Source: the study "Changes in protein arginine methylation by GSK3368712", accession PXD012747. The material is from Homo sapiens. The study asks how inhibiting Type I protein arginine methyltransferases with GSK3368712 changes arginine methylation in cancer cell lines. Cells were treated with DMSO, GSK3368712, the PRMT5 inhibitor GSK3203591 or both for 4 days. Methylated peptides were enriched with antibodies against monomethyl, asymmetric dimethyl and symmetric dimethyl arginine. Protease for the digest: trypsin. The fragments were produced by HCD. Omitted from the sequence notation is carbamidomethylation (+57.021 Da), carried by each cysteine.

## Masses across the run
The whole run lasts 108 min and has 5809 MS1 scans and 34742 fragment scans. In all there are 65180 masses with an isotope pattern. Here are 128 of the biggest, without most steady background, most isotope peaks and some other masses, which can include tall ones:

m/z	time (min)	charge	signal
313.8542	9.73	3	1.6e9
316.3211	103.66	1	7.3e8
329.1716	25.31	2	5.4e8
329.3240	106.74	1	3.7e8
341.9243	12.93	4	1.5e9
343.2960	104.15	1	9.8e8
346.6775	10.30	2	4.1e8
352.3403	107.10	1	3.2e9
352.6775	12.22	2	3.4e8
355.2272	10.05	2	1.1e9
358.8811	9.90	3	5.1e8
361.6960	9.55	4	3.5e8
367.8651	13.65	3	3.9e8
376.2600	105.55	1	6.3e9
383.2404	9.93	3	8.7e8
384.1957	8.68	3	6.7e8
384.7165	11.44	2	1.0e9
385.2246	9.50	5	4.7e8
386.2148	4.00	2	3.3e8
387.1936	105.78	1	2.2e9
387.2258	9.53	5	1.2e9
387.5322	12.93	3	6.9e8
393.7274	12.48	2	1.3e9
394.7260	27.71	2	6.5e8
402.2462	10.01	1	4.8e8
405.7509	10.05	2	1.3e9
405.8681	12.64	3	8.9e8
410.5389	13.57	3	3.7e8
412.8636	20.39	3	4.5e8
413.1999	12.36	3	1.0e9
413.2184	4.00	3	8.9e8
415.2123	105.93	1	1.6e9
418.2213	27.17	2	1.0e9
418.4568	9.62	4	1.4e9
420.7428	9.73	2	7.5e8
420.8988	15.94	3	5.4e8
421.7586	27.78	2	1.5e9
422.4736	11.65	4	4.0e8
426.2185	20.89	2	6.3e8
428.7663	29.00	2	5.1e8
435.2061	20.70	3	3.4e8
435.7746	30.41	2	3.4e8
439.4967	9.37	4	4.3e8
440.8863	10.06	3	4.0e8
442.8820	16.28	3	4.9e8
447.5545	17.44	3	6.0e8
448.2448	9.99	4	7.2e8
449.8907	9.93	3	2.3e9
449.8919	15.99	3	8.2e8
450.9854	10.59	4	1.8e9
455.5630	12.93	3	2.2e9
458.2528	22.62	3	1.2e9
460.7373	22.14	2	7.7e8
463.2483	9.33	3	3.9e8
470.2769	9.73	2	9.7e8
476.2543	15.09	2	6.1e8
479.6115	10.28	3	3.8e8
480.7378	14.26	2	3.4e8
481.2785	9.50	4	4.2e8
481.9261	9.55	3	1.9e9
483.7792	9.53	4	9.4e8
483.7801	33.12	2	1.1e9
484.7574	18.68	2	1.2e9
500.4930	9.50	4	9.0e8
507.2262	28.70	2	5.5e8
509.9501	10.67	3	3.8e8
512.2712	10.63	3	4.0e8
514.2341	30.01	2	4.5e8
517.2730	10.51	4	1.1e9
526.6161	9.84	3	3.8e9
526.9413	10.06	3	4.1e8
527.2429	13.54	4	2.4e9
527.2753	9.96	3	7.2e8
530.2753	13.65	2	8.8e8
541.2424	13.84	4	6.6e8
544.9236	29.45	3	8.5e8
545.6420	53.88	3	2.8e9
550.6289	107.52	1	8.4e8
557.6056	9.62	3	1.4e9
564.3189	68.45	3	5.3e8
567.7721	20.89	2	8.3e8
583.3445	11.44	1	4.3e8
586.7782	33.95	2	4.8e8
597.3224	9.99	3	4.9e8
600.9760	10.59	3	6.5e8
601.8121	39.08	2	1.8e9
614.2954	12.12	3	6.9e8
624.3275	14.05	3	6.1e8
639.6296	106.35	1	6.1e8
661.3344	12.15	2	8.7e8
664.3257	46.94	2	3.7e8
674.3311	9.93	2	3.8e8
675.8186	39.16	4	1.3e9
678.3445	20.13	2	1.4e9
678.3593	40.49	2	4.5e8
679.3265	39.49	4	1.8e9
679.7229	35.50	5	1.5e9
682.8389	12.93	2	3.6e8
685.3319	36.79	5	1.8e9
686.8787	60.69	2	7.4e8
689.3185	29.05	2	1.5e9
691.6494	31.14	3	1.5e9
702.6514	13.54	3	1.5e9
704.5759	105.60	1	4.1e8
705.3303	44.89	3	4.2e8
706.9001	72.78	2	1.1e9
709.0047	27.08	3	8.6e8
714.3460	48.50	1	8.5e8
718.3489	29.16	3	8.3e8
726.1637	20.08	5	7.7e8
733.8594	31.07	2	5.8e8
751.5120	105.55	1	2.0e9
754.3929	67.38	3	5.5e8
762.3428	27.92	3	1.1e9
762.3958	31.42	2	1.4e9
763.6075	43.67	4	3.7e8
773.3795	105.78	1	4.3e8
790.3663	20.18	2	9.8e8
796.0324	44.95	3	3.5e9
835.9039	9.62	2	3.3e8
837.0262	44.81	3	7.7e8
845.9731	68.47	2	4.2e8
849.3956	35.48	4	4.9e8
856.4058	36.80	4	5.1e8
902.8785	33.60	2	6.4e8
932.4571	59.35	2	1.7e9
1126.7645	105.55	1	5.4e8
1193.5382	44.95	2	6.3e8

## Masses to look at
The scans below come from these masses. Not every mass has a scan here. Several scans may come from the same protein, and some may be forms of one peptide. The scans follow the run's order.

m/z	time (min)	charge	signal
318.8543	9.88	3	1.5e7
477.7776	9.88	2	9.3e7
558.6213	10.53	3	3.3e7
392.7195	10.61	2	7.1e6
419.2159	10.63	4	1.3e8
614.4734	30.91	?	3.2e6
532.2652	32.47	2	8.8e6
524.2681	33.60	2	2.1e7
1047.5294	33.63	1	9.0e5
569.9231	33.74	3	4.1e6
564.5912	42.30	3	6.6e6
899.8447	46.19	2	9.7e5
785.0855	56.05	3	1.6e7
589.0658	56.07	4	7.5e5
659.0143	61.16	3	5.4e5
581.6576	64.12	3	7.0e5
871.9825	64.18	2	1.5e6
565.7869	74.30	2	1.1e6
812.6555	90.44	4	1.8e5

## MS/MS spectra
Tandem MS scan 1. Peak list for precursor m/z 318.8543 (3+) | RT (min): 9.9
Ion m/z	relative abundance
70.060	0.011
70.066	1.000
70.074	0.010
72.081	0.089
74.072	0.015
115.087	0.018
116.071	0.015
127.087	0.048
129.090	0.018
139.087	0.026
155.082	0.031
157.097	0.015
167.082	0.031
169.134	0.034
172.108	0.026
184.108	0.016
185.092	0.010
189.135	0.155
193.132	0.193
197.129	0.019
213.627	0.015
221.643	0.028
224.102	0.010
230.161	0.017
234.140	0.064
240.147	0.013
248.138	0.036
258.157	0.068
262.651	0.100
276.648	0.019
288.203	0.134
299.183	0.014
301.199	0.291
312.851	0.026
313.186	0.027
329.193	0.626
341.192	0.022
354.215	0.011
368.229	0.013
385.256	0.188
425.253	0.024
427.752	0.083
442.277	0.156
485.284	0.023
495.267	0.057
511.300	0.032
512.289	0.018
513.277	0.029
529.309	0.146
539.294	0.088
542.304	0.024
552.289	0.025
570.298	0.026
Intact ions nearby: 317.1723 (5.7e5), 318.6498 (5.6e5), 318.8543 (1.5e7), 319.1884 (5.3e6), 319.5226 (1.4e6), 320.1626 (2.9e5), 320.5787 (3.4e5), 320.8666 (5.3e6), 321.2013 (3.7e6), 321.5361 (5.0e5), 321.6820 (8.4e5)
Top candidate: R(+14.02)SAPSGPVR(+14.02)
Estimated confidence: 90%
From: RNA-binding motif protein, X chromosome (RBMX, P38159)
Peak labels: 70.07 is imm. P, 329.19 is b3, 301.20 is a3, 193.13 is y3^2+, 385.26 is y3, 442.28 is y4, 189.14 is y1, 529.31 is y5, 288.20 is y2, 72.08 is imm. V, 258.16 is b2, 495.27 is b5-18, 127.09 is internal GP-28, 248.14 is b5-18^2+, 169.13 is internal PV-28, 511.30 is y5-18, 155.08 is internal GP, 167.08 is internal PS-18, 513.28 is b5, 221.64 is y4^2+, 313.19 is prec-18^3+ isotope, 570.30 is b6, 312.85 is prec-18^3+, 172.11 is y1-17, 552.29 is b6-18, 542.30 is a6, 425.25 is y4-17, 485.28 is a5, 197.13 is internal PV, 276.65 is b6-18^2+, 512.29 is y5-17, 230.16 is a2, 213.63 is b4^2+, 157.10 is internal PS-28, 240.15 is b2-18, 368.23 is y3-17, 185.09 is internal PS

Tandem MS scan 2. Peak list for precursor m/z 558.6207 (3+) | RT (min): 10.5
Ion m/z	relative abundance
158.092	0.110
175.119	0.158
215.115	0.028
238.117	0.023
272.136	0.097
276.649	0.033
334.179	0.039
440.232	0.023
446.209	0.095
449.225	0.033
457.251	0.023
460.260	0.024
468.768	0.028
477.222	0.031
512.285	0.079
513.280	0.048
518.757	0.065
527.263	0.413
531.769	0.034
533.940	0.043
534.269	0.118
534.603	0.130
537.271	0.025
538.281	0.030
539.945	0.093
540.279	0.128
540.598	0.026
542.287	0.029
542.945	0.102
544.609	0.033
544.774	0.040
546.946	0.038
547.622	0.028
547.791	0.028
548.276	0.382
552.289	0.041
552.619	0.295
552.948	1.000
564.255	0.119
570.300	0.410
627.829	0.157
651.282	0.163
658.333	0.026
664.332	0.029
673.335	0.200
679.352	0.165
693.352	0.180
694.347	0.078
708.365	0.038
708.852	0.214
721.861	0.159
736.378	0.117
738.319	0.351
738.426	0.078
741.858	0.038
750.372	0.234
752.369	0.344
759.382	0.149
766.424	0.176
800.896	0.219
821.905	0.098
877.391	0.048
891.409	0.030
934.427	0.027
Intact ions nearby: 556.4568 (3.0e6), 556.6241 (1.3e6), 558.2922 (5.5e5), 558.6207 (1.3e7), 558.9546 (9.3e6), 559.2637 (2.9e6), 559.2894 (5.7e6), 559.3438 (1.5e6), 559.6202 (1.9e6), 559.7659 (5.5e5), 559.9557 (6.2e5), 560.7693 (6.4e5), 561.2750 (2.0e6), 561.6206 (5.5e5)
Top candidate: R(+14.02)SAPSGPVR(+14.02)SSSGMGGR
Estimated confidence: 90%
From: RNA-binding motif protein, X chromosome (RBMX, P38159)
Peak labels: 552.95 is prec-17^3+, 570.30 is b6, 738.32 is y8, 752.37 is y16^2+, 552.62 is prec-18^3+, 750.37 is b16^2+, 708.85 is y15^2+, 673.34 is y14^2+, 693.35 is b14^2+, 766.42 is b8, 651.28 is y7, 721.86 is b15^2+, 175.12 is y1, 627.83 is b13^2+, 564.26 is y6, 158.09 is y1-17, 272.14 is y3-17, 446.21 is y9-17^2+, 512.29 is b10^2+, 738.43 is a8, 513.28 is b5, 552.29 is b6-18, 334.18 is b7^2+, 741.86 is b16-17^2+, 449.23 is y14^3+, 276.65 is b6-18^2+, 477.22 is y5, 891.41 is y9-17, 664.33 is y14-18^2+, 215.12 is y2-17, 468.77 is b9^2+, 460.26 is b9-17^2+

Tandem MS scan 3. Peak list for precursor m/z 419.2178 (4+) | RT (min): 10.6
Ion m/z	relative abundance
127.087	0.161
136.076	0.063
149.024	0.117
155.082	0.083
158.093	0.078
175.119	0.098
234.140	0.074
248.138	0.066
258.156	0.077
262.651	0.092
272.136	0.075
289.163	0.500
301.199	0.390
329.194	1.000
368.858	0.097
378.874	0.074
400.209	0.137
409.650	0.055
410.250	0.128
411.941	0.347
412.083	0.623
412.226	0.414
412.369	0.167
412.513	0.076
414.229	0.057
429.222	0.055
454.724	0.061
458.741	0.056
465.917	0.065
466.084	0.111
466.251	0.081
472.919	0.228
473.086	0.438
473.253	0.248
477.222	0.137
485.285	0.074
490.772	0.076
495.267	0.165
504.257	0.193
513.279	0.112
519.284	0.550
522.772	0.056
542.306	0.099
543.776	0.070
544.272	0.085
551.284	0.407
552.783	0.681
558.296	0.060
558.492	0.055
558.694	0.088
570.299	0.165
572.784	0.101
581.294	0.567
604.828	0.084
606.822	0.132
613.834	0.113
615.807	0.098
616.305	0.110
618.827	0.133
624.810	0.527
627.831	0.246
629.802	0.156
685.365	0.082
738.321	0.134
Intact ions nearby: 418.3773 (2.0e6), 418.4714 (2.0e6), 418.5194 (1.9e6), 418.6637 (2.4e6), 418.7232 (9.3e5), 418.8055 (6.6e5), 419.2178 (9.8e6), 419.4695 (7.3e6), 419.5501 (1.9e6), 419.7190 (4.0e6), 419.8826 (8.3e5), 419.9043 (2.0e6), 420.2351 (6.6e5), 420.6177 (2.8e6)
Same neutral mass as scan 2, at another charge and at about the same time. Shared peaks include that scan's b5, b6, b13^2+, y1, y5 and y8.
Top candidate: R(+14.02)SAPSGPVR(+14.02)SSSGMGGR
Estimated confidence: 85%
From: RNA-binding motif protein, X chromosome (RBMX, P38159)
Peak labels: 329.19 is b3, 552.78 is y11^2+, 581.29 is y12^2+, 624.81 is y13^2+, 289.16 is y3, 301.20 is a3, 627.83 is b13^2+, 504.26 is y10^2+, 495.27 is b5-18, 570.30 is b6, 127.09 is internal GP-28, 477.22 is y5, 738.32 is y8, 618.83 is b13-18^2+, 513.28 is b5, 616.31 is y13-18^2+ isotope, 572.78 is y12-17^2+, 542.31 is a6, 615.81 is y13-18^2+, 175.12 is y1, 368.86 is y11^3+, 544.27 is y11-17^2+, 155.08 is internal GP, 158.09 is y1-17, 258.16 is b2, 272.14 is y3-17, 485.29 is a5, 543.78 is y11-18^2+, 248.14 is b5-18^2+, 454.72 is y9^2+

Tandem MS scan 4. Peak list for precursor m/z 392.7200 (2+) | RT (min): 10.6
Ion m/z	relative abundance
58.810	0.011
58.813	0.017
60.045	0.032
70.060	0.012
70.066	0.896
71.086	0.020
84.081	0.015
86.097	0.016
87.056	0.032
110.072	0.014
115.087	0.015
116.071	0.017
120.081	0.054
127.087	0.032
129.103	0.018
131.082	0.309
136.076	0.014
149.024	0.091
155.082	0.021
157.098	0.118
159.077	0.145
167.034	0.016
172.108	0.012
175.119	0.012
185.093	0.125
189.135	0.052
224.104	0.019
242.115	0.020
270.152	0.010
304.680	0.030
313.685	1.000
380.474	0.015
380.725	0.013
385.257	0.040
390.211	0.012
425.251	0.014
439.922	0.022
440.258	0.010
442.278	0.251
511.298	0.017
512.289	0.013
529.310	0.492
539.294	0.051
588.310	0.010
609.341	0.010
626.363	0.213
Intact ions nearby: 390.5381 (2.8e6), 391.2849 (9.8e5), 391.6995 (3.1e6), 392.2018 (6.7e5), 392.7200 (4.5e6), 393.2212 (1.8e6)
Against scan 1, the neutral mass is about 170.12 Da lighter. The peaks in common include that scan's y1, y3, y4 and y5. Moved by the same mass: scan 1's b3 to 159.08 (b2 here).
Top candidate: SAPSGPVR(+14.02)
Estimated confidence: 98%
From: RNA-binding motif protein, X chromosome (RBMX, P38159)
Peak labels: 313.69 is y6^2+, 70.07 is imm. P, 529.31 is y5, 131.08 is a2, 442.28 is y4, 626.36 is y6, 159.08 is b2, 185.09 is internal PS, 157.10 is internal PS-28, 189.14 is y1, 385.26 is y3, 127.09 is internal GP-28, 60.05 is a1, 304.68 is y6-18^2+, 155.08 is internal GP, 242.12 is internal PSG, 224.10 is internal PSG-18, 511.30 is y5-18, 425.25 is y4-17, 512.29 is y5-17, 172.11 is y1-17, 609.34 is y6-17

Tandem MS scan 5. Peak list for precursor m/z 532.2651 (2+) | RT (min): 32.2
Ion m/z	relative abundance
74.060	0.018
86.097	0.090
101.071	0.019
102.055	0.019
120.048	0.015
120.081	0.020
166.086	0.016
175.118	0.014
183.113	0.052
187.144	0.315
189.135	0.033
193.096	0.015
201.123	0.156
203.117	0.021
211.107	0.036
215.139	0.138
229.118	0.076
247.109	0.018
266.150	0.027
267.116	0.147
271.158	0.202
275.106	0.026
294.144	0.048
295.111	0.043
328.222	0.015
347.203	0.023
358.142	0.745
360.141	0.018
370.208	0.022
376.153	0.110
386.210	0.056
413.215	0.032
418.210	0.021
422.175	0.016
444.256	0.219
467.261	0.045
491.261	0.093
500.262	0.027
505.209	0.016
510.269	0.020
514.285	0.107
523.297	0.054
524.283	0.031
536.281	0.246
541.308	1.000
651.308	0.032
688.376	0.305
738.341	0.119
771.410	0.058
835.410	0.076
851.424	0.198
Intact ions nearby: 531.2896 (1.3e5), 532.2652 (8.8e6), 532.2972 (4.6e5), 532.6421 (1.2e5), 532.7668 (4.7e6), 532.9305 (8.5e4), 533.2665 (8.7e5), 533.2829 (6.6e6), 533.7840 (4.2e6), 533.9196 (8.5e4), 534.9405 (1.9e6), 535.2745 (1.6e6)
Top candidate: EVM(+15.99)FPPGTR(+14.02)
Estimated confidence: 99%
From: RNA-binding protein Musashi homolog 2 (MSI2, Q96DH6)
Peak labels: 541.31 is y5, 358.14 is b3-18, 688.38 is y6, 444.26 is y4, 271.16 is y5^2+, 201.12 is a2, 267.12 is internal M(+15.99)F-28, 376.15 is b3, 229.12 is b2, 835.41 is y7, 771.41 is y7-64, 386.21 is y7-64^2+, 523.30 is y5-18, 295.11 is internal M(+15.99)F, 211.11 is b2-18, 189.14 is y1, 524.28 is y5-17, 347.20 is y3, 418.21 is y7^2+, 120.08 is imm. F, 102.06 is a1, 247.11 is internal VM(+15.99), 74.06 is imm. T, 505.21 is b4-18

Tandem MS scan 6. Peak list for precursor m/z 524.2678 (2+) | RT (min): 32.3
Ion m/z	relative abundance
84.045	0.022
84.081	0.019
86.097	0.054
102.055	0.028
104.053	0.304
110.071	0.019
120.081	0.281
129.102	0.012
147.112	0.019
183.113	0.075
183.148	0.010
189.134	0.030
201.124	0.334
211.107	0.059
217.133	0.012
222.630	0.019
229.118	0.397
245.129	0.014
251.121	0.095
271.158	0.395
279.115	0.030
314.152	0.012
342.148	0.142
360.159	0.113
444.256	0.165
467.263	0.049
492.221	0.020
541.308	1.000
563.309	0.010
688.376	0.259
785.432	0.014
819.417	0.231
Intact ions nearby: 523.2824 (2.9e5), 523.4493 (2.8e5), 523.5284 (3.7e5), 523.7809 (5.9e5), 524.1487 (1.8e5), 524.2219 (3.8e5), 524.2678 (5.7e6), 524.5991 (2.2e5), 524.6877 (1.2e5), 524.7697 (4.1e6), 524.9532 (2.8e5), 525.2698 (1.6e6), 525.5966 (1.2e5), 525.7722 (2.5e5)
Against scan 5, this peptide measures about 15.99 Da lighter. Shared peaks include that scan's b2, y1, y4, y5, y5^2+ and y6. Shifted by that mass: scan 5's b3 to 360.16, y7 to 819.42.
Top candidate: EVMFPPGTR(+14.02)
Estimated confidence: 99%
From: RNA-binding protein Musashi homolog 2 (MSI2, Q96DH6)
Peak labels: 541.31 is y5, 229.12 is b2, 271.16 is y5^2+, 201.12 is a2, 104.05 is imm. M, 120.08 is imm. F, 688.38 is y6, 819.42 is y7, 444.26 is y4, 342.15 is b3-18, 360.16 is b3, 251.12 is internal MF-28, 211.11 is b2-18, 189.13 is y1, 279.12 is internal MF, 102.06 is a1, 84.05 is imm. E-18, 222.63 is y4^2+, 245.13 is internal FP, 217.13 is internal FP-28

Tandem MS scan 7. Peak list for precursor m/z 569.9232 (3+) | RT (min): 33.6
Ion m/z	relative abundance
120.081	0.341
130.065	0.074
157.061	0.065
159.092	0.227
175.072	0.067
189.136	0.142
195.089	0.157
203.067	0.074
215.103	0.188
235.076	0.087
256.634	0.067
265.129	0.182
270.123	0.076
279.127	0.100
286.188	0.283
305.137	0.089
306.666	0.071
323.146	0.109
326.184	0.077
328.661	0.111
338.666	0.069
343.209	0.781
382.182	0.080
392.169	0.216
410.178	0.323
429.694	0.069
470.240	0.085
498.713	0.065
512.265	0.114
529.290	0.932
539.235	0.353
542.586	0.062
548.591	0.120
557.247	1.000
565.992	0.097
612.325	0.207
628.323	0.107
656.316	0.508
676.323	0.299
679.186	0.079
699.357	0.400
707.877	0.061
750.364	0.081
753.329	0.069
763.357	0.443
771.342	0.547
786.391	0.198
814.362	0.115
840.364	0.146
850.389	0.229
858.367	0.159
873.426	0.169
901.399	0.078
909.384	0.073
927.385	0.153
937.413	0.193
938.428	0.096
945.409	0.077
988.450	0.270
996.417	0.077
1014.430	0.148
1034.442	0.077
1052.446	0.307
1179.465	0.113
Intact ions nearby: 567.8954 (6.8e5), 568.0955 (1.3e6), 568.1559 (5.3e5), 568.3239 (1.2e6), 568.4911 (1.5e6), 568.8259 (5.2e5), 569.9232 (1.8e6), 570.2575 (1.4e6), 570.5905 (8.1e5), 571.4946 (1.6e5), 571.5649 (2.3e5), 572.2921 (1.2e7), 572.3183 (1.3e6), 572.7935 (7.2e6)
Top candidate: HGQSFVDSSSM(+15.99)WGPR(+14.02)
Estimated confidence: 99%
From: Chromodomain-helicase-DNA-binding protein 7 (CHD7, Q9P2D1)
Peak labels: 557.25 is b5, 529.29 is y4, 343.21 is y3, 771.34 is b7, 656.32 is b6, 763.36 is y6, 699.36 is y6-64, 539.24 is b5-18, 120.08 is imm. F, 410.18 is b4, 1052.45 is y9, 676.32 is y5, 286.19 is y2, 988.45 is y9-64, 850.39 is y7, 159.09 is imm. W, 392.17 is b4-18, 612.33 is y5-64, 786.39 is y7-64, 937.41 is y8, 215.10 is internal VD, 873.43 is y8-64, 858.37 is b8, 195.09 is b2, 1014.43 is b10-18, 840.36 is b8-18, 189.14 is y1, 548.59 is prec-64^3+, 512.27 is y4-17, 1179.47 is b11, 328.66 is b6^2+, 323.15 is b3, 628.32 is a6, 279.13 is b5^2+, 305.14 is b3-18, 235.08 is internal SM(+15.99), 382.18 is y6^2+, 326.18 is y3-17, 945.41 is b9, 1034.44 is y9-18, 270.12 is b5-18^2+, 203.07 is internal DS, 306.67 is y5-64^2+, 429.69 is b8^2+, 753.33 is b7-18, 338.67 is y5^2+, 175.07 is internal SS, 256.63 is y4-17^2+, 157.06 is internal SS-18

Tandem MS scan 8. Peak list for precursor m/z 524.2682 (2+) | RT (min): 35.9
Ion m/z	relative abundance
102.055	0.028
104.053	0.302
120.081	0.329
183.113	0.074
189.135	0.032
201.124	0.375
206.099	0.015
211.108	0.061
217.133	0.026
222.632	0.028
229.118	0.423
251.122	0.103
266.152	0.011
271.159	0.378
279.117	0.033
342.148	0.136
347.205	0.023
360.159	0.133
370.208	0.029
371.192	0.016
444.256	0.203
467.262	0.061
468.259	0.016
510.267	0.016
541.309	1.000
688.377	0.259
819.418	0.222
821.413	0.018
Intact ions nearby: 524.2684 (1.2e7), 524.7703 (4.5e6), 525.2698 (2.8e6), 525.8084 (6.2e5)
Same precursor as scan 6, but 4 min later. Recurring here: scan 6's b3, y1, y4, y4^2+, y5, y5^2+, y6 and y7.
Top candidate: EVMFPPGTR(+14.02)
Estimated confidence: 99%
From: RNA-binding protein Musashi homolog 2 (MSI2, Q96DH6)
Peak labels: 541.31 is y5, 229.12 is b2, 271.16 is y5^2+, 201.12 is a2, 120.08 is imm. F, 104.05 is imm. M, 688.38 is y6, 819.42 is y7, 444.26 is y4, 342.15 is b3-18, 360.16 is b3, 251.12 is internal MF-28, 211.11 is b2-18, 279.12 is internal MF, 189.14 is y1, 102.06 is a1, 222.63 is y4^2+, 347.21 is y3

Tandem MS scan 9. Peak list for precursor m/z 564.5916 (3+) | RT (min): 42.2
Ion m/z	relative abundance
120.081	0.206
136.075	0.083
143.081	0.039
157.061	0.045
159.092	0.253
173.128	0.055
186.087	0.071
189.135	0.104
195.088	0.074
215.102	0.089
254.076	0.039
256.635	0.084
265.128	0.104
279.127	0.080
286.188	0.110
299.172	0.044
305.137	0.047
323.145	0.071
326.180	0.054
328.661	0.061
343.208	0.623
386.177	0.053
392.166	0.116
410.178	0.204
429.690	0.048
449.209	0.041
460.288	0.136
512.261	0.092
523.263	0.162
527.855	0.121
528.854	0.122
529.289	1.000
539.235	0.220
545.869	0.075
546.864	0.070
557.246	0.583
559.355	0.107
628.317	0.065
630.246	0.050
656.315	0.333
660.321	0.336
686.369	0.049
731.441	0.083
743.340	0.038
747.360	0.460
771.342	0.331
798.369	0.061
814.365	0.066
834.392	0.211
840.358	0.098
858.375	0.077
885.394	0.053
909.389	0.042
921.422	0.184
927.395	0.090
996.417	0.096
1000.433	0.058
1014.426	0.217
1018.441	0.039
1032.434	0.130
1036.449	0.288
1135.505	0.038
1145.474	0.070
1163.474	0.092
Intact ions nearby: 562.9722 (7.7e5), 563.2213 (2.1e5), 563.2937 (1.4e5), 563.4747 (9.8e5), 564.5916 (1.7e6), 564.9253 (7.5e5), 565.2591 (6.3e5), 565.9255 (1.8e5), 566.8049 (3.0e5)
Relative to scan 7, the neutral mass is about 15.99 Da lighter. The peaks in common include that scan's b6^2+, b7, b8, b8^2+, y1, y2, y3 and y4. Shifted by that mass: scan 7's b11 to 1163.47, y6 to 747.36, y7 to 834.39, y8 to 921.42, y9 to 1036.45.
Top candidate: HGQSFVDSSSMWGPR(+14.02)
Estimated confidence: 99%
From: Chromodomain-helicase-DNA-binding protein 7 (CHD7, Q9P2D1)
Peak labels: 529.29 is y4, 343.21 is y3, 557.25 is b5, 747.36 is y6, 656.32 is b6, 771.34 is b7, 1036.45 is y9, 159.09 is imm. W, 539.24 is b5-18, 1014.43 is b10-18, 834.39 is y7, 120.08 is imm. F, 410.18 is b4, 921.42 is y8, 1032.43 is b10, 392.17 is b4-18, 286.19 is y2, 189.14 is y1, 840.36 is b8-18, 1163.47 is b11, 512.26 is y4-17, 927.40 is b9-18, 215.10 is internal VD, 256.64 is y4-17^2+, 279.13 is b5^2+, 858.38 is b8, 195.09 is b2, 323.15 is b3, 186.09 is internal GQ, 1145.47 is b11-18, 628.32 is a6, 328.66 is b6^2+, 326.18 is y3-17, 386.18 is b7^2+, 429.69 is b8^2+, 305.14 is b3-18, 1018.44 is y9-18
Probably mixed in: FSHEEIAM(+15.99)ATVTALR [z=3] - 460.29 is y4, 559.36 is y5, 630.25 is b5, 731.44 is y7, 743.34 is b6

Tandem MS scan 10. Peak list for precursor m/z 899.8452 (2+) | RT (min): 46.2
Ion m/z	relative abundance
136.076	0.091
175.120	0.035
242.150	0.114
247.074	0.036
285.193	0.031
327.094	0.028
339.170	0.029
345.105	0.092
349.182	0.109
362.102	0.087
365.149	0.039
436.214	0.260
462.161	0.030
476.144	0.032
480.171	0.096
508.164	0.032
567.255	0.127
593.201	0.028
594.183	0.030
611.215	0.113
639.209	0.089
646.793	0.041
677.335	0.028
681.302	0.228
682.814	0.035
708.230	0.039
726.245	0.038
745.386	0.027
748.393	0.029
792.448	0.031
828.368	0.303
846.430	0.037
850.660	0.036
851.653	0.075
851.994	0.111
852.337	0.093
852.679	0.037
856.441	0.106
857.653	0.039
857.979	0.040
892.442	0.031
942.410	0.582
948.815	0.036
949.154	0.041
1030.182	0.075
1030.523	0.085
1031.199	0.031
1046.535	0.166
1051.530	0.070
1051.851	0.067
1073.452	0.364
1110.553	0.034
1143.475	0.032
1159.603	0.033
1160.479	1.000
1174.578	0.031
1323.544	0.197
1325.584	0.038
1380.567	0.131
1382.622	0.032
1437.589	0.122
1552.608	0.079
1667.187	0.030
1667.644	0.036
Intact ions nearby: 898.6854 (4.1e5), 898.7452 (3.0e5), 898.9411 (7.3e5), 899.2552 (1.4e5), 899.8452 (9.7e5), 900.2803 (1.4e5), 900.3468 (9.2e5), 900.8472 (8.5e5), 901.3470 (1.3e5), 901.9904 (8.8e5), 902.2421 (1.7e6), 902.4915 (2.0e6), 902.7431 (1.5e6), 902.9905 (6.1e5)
Top candidate: MDDGGYSMNFNMSSSR
Estimated confidence: 99%
From: RNA-binding motif protein, X chromosome (RBMX, P38159) (or a close relative)
Peak labels: 1160.48 is y10, 942.41 is y8, 1073.45 is y9, 828.37 is y7, 436.21 is y4, 681.30 is y6, 1323.54 is y11, 1380.57 is y12, 567.26 is y5, 1437.59 is y13, 611.22 is a6, 349.18 is y3, 345.11 is internal DDGG, 136.08 is imm. Y, 639.21 is b6, 362.10 is b3, 1552.61 is y14, 708.23 is b7-18, 365.15 is internal GGYS, 726.25 is b7, 1667.64 is y15, 247.07 is b2, 175.12 is y1, 476.14 is b5

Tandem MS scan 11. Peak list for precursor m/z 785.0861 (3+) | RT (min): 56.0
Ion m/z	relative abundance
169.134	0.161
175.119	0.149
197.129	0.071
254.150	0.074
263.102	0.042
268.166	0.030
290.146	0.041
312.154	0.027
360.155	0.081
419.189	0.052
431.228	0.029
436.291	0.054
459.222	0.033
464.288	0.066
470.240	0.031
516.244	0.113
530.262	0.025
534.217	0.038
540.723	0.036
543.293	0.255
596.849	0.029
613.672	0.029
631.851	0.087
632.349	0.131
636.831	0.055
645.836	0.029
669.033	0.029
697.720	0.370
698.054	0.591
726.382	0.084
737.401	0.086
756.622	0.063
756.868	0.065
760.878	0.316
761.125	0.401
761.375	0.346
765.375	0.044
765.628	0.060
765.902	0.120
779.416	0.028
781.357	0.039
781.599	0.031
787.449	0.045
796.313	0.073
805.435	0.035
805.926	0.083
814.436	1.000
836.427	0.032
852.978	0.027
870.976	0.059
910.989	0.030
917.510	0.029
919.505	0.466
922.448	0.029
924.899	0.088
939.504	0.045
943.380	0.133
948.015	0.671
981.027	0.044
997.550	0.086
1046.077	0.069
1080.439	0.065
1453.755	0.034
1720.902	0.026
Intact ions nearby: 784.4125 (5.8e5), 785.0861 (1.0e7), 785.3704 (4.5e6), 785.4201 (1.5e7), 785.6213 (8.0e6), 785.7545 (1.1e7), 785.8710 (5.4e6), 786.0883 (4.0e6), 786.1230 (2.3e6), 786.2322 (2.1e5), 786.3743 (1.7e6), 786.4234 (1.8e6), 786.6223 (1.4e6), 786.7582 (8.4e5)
Top candidate: FDPVGPLPGPNPILPGR(+14.02)GGPNDR
Estimated confidence: 99%
From: F-box only protein 7 (FBXO7, Q9Y3I1)
Peak labels: 814.44 is y16^2+, 948.02 is y19^2+, 698.05 is y21^3+ isotope, 919.51 is y18^2+, 697.72 is y21^3+, 169.13 is internal PV-28, 175.12 is y1, 632.35 is y12^2+ isotope, 516.24 is b5, 631.85 is y12^2+, 997.55 is y20^2+, 737.40 is y14^2+, 726.38 is b7, 805.93 is y16-17^2+, 360.16 is b3, 254.15 is internal PVG, 197.13 is internal PV, 1046.08 is y21^2+, 464.29 is internal PVGPL, 870.98 is y17^2+, 939.50 is y19-17^2+, 263.10 is b2, 290.15 is y2, 459.22 is b4, 470.24 is y9^2+, 910.99 is y18-17^2+, 268.17 is internal GPL, 431.23 is a4, 922.45 is y9-17, 779.42 is prec-17^3+, 312.15 is internal DPV

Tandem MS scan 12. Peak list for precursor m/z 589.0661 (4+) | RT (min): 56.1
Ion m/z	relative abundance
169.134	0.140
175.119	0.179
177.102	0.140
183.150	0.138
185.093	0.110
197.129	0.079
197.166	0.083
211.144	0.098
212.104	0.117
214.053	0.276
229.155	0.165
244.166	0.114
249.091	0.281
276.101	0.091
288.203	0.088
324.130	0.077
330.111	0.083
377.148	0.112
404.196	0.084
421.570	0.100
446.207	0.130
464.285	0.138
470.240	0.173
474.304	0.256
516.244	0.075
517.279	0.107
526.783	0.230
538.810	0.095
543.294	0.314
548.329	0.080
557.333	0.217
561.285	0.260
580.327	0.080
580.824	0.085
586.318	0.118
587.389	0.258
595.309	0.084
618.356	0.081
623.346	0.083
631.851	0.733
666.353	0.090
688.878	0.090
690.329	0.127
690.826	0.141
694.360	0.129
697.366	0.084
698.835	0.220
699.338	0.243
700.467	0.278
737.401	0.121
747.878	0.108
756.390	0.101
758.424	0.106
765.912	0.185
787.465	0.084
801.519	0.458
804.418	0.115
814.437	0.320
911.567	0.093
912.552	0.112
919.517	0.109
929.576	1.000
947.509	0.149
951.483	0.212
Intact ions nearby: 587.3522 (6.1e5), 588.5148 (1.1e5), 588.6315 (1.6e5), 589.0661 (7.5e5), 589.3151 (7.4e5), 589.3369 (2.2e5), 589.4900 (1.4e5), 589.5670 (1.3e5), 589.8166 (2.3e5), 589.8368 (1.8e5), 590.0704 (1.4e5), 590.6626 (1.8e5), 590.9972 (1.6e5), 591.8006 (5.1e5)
Same neutral mass as scan 11, in a different charge state and at about the same time. Shared peaks include scan 11's b5, y1, y9^2+, y12^2+, y14^2+, y16^2+ and y18^2+.
Top candidate: FDPVGPLPGPNPILPGR(+14.02)GGPNDR
Estimated confidence: 90%
From: F-box only protein 7 (FBXO7, Q9Y3I1)
Peak labels: 631.85 is y12^2+, 814.44 is y16^2+, 543.29 is y16^3+, 526.78 is y10^2+, 765.91 is y15^2+, 175.12 is y1, 470.24 is y9^2+, 464.29 is internal PVGPL, 737.40 is y14^2+, 212.10 is internal GGP, 919.52 is y18^2+, 421.57 is y12^3+, 688.88 is y13^2+, 404.20 is y3, 623.35 is y12-17^2+, 516.24 is b5

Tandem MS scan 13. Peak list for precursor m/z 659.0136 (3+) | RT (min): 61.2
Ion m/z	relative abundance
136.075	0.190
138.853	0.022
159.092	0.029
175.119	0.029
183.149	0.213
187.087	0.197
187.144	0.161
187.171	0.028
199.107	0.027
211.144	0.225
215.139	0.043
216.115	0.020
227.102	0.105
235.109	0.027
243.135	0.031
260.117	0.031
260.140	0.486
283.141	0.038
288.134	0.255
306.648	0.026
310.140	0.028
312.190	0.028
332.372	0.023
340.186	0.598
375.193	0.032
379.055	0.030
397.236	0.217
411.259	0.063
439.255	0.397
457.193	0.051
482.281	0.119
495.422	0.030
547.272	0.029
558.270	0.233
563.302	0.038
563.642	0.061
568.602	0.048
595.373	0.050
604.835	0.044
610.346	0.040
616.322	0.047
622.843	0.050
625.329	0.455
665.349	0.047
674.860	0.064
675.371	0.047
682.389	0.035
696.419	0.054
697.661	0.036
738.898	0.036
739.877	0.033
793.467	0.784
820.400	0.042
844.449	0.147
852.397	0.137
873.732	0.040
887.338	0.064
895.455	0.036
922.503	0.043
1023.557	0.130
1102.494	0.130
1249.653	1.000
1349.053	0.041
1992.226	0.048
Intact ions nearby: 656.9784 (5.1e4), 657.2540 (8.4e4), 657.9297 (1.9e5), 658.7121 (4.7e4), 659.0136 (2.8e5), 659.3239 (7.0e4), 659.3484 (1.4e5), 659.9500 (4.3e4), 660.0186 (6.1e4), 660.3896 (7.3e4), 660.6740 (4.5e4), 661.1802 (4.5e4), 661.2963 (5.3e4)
Top candidate: TWPLEVPETEPTLGHLR
Estimated confidence: 99%
From: F-box only protein 7 (FBXO7, Q9Y3I1)
Peak labels: 1249.65 is y11, 793.47 is y7, 340.19 is internal PLE, 260.14 is a2, 625.33 is y11^2+, 439.26 is internal PLEV, 288.13 is b2, 211.14 is internal PL, 397.24 is y7^2+, 183.15 is internal PL-28, 187.14 is internal TL-28, 844.45 is y15^2+, 1023.56 is y9, 482.28 is y4, 227.10 is internal PE, 674.86 is y12^2+, 563.64 is y15^3+ isotope, 696.42 is y6, 457.19 is internal PETE, 595.37 is y5, 616.32 is y11-18^2+, 665.35 is internal PLEVPE, 922.50 is y8, 215.14 is internal TL, 563.30 is y15^3+, 243.14 is internal LE, 159.09 is imm. W, 175.12 is y1, 312.19 is internal PTL, 199.11 is internal PT

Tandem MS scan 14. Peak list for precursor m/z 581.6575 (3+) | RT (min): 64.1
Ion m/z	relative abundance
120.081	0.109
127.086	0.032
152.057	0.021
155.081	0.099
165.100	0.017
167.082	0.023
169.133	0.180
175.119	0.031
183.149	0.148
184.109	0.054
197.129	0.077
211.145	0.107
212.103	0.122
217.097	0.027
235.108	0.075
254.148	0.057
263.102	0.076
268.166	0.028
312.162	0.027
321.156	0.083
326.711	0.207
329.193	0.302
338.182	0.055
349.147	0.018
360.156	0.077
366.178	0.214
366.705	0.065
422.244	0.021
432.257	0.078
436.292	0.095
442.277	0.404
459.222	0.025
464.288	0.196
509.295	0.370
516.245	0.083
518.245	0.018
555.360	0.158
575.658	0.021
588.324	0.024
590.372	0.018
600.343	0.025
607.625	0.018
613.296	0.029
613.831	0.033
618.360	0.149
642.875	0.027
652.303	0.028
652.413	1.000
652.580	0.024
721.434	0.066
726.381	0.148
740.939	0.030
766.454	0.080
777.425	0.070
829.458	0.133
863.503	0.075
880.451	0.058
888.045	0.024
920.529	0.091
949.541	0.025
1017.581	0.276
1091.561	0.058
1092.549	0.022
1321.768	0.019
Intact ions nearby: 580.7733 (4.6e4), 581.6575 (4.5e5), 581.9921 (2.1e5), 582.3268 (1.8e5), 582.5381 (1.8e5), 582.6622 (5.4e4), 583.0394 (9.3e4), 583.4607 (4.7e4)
Relative to scan 12, the neutral mass is about 610.28 Da lighter. Shared peaks include scan 12's b5 and y1. Moved by the same mass, divided by the ion's charge: that scan's y9^2+ to 165.10 (y3^2+ here), y12^2+ to 326.71 (y6^2+ here), y14^2+ to 432.26 (y8^2+ here), y16^2+ to 509.30 (y10^2+ here).
Top candidate: FDPVGPLPGPNPILPGR
Estimated confidence: 99%
From: F-box only protein 7 (FBXO7, Q9Y3I1)
Peak labels: 652.41 is y6, 442.28 is y4, 509.30 is y10^2+, 329.19 is y3, 1017.58 is y10, 366.18 is internal PGPN, 326.71 is y6^2+, 464.29 is internal PVGPL, 169.13 is internal PV-28, 555.36 is y5, 726.38 is b7, 183.15 is internal PL-28, 212.10 is internal PN, 120.08 is imm. F, 211.15 is internal PL, 155.08 is internal GP, 920.53 is y9, 516.25 is b5, 766.45 is y7, 432.26 is y8^2+, 360.16 is b3, 197.13 is internal PV, 263.10 is b2, 863.50 is y8, 235.11 is a2, 1091.56 is b11, 880.45 is b9, 254.15 is internal PVG, 184.11 is internal PN-28, 127.09 is internal GP-28, 175.12 is y1, 740.94 is y15^2+, 613.30 is b6, 268.17 is internal GPL, 642.88 is y13^2+, 312.16 is y3-17, 459.22 is b4, 575.66 is prec-18^3+, 165.10 is y3^2+

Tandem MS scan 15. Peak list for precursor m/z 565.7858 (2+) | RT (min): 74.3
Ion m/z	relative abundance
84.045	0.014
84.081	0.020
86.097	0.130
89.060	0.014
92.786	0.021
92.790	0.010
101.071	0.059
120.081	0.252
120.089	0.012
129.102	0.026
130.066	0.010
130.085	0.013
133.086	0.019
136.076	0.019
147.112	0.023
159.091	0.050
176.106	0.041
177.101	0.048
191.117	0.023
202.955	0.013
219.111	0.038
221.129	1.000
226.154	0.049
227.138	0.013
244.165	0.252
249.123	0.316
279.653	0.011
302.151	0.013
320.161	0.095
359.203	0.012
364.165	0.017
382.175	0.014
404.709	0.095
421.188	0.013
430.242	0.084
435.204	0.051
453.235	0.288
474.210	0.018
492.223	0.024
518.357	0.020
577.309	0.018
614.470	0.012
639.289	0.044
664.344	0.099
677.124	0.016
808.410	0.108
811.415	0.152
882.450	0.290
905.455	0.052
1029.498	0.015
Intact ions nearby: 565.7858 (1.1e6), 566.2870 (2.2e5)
Top candidate: TFAFSFWPK
Estimated confidence: 99%
From: Chromodomain-helicase-DNA-binding protein 7 (CHD7, Q9P2D1)
Peak labels: 221.13 is a2, 249.12 is b2, 882.45 is y7, 120.08 is imm. F, 244.17 is y2, 811.42 is y6, 664.34 is y5, 320.16 is b3, 430.24 is y3, 159.09 is imm. W, 226.15 is y2-18, 219.11 is internal FA, 129.10 is y1-18, 147.11 is y1, 191.12 is internal FA-28, 84.08 is imm. K-17, 577.31 is y4, 364.17 is internal FSF-18, 382.18 is internal FSF, 227.14 is y2-17, 302.15 is b3-18, 130.09 is y1-17, 421.19 is internal SFW

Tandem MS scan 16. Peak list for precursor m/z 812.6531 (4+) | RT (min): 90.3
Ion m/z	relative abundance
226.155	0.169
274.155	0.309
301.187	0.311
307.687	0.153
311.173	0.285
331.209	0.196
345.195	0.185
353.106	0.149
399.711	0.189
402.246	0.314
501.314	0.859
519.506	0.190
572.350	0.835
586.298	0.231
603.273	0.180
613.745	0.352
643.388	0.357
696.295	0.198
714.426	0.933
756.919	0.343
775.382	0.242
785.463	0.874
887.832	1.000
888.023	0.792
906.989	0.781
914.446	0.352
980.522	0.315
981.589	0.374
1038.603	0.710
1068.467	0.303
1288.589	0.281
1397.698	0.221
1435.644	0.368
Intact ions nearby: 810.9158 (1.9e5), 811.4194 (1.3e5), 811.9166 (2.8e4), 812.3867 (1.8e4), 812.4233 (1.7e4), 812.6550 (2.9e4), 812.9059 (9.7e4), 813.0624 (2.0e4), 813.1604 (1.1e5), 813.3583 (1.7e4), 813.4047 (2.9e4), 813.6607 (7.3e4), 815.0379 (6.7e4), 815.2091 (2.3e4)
Top candidate: GYPGFAPSYGYQFPGFPAAAYGPVAAAAVAAAR(+14.02)
Estimated confidence: 90%
From: RNA-binding protein Musashi homolog 2 (MSI2, Q96DH6)
Peak labels: 714.43 is y8, 785.46 is y9, 501.31 is y5, 572.35 is y6, 906.99 is y20^2+, 1038.60 is y12, 981.59 is y11, 1435.64 is b13, 643.39 is y7, 980.52 is y21^2+, 402.25 is y4, 311.17 is internal PAAA, 696.30 is internal PSYGYQ, 331.21 is y3

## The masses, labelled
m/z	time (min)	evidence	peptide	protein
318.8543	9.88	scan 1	R(+14.02)SAPSGPVR(+14.02)	RBMX
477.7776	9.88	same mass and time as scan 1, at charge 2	R(+14.02)SAPSGPVR(+14.02)	RBMX
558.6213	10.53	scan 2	R(+14.02)SAPSGPVR(+14.02)SSSGMGGR	RBMX
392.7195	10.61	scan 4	SAPSGPVR(+14.02)	RBMX
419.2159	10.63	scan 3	R(+14.02)SAPSGPVR(+14.02)SSSGMGGR	RBMX
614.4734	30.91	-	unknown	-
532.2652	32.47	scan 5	EVM(+15.99)FPPGTR(+14.02)	MSI2
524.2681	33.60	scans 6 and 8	EVMFPPGTR(+14.02)	MSI2
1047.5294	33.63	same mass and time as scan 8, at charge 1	EVMFPPGTR(+14.02)	MSI2
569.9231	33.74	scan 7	HGQSFVDSSSM(+15.99)WGPR(+14.02)	CHD7
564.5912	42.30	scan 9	HGQSFVDSSSMWGPR(+14.02)	CHD7
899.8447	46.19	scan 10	MDDGGYSMNFNMSSSR	RBMX (or a close relative)
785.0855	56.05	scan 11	FDPVGPLPGPNPILPGR(+14.02)GGPNDR	FBXO7
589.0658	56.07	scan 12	FDPVGPLPGPNPILPGR(+14.02)GGPNDR	FBXO7
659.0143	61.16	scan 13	TWPLEVPETEPTLGHLR	FBXO7
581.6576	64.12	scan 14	FDPVGPLPGPNPILPGR	FBXO7
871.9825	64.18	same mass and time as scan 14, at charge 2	FDPVGPLPGPNPILPGR	FBXO7
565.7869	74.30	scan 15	TFAFSFWPK	CHD7
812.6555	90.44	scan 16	GYPGFAPSYGYQFPGFPAAAYGPVAAAAVAAAR(+14.02)	MSI2

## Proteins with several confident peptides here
- Scans 1, 2, 3, 4 and 10: 4 peptides of RNA-binding motif protein, X chromosome (RBMX, P38159). These scans cover residues 129-144 and 164-180 of its 391 residues. 1 of the peptides could also come from a close relative.
- Scans 5, 6, 8 and 16: 2 peptides of RNA-binding protein Musashi homolog 2 (MSI2, Q96DH6). These scans cover residues 189-197 and 229-261 of its 328 residues.
- Scans 7, 9 and 15: 2 peptides of Chromodomain-helicase-DNA-binding protein 7 (CHD7, Q9P2D1). These scans cover residues 134-148 and 2304-2312 of its 2997 residues.
- Scans 11, 12, 13 and 14: 3 peptides of F-box only protein 7 (FBXO7, Q9Y3I1). These scans cover residues 11-27 and 482-504 of its 522 residues.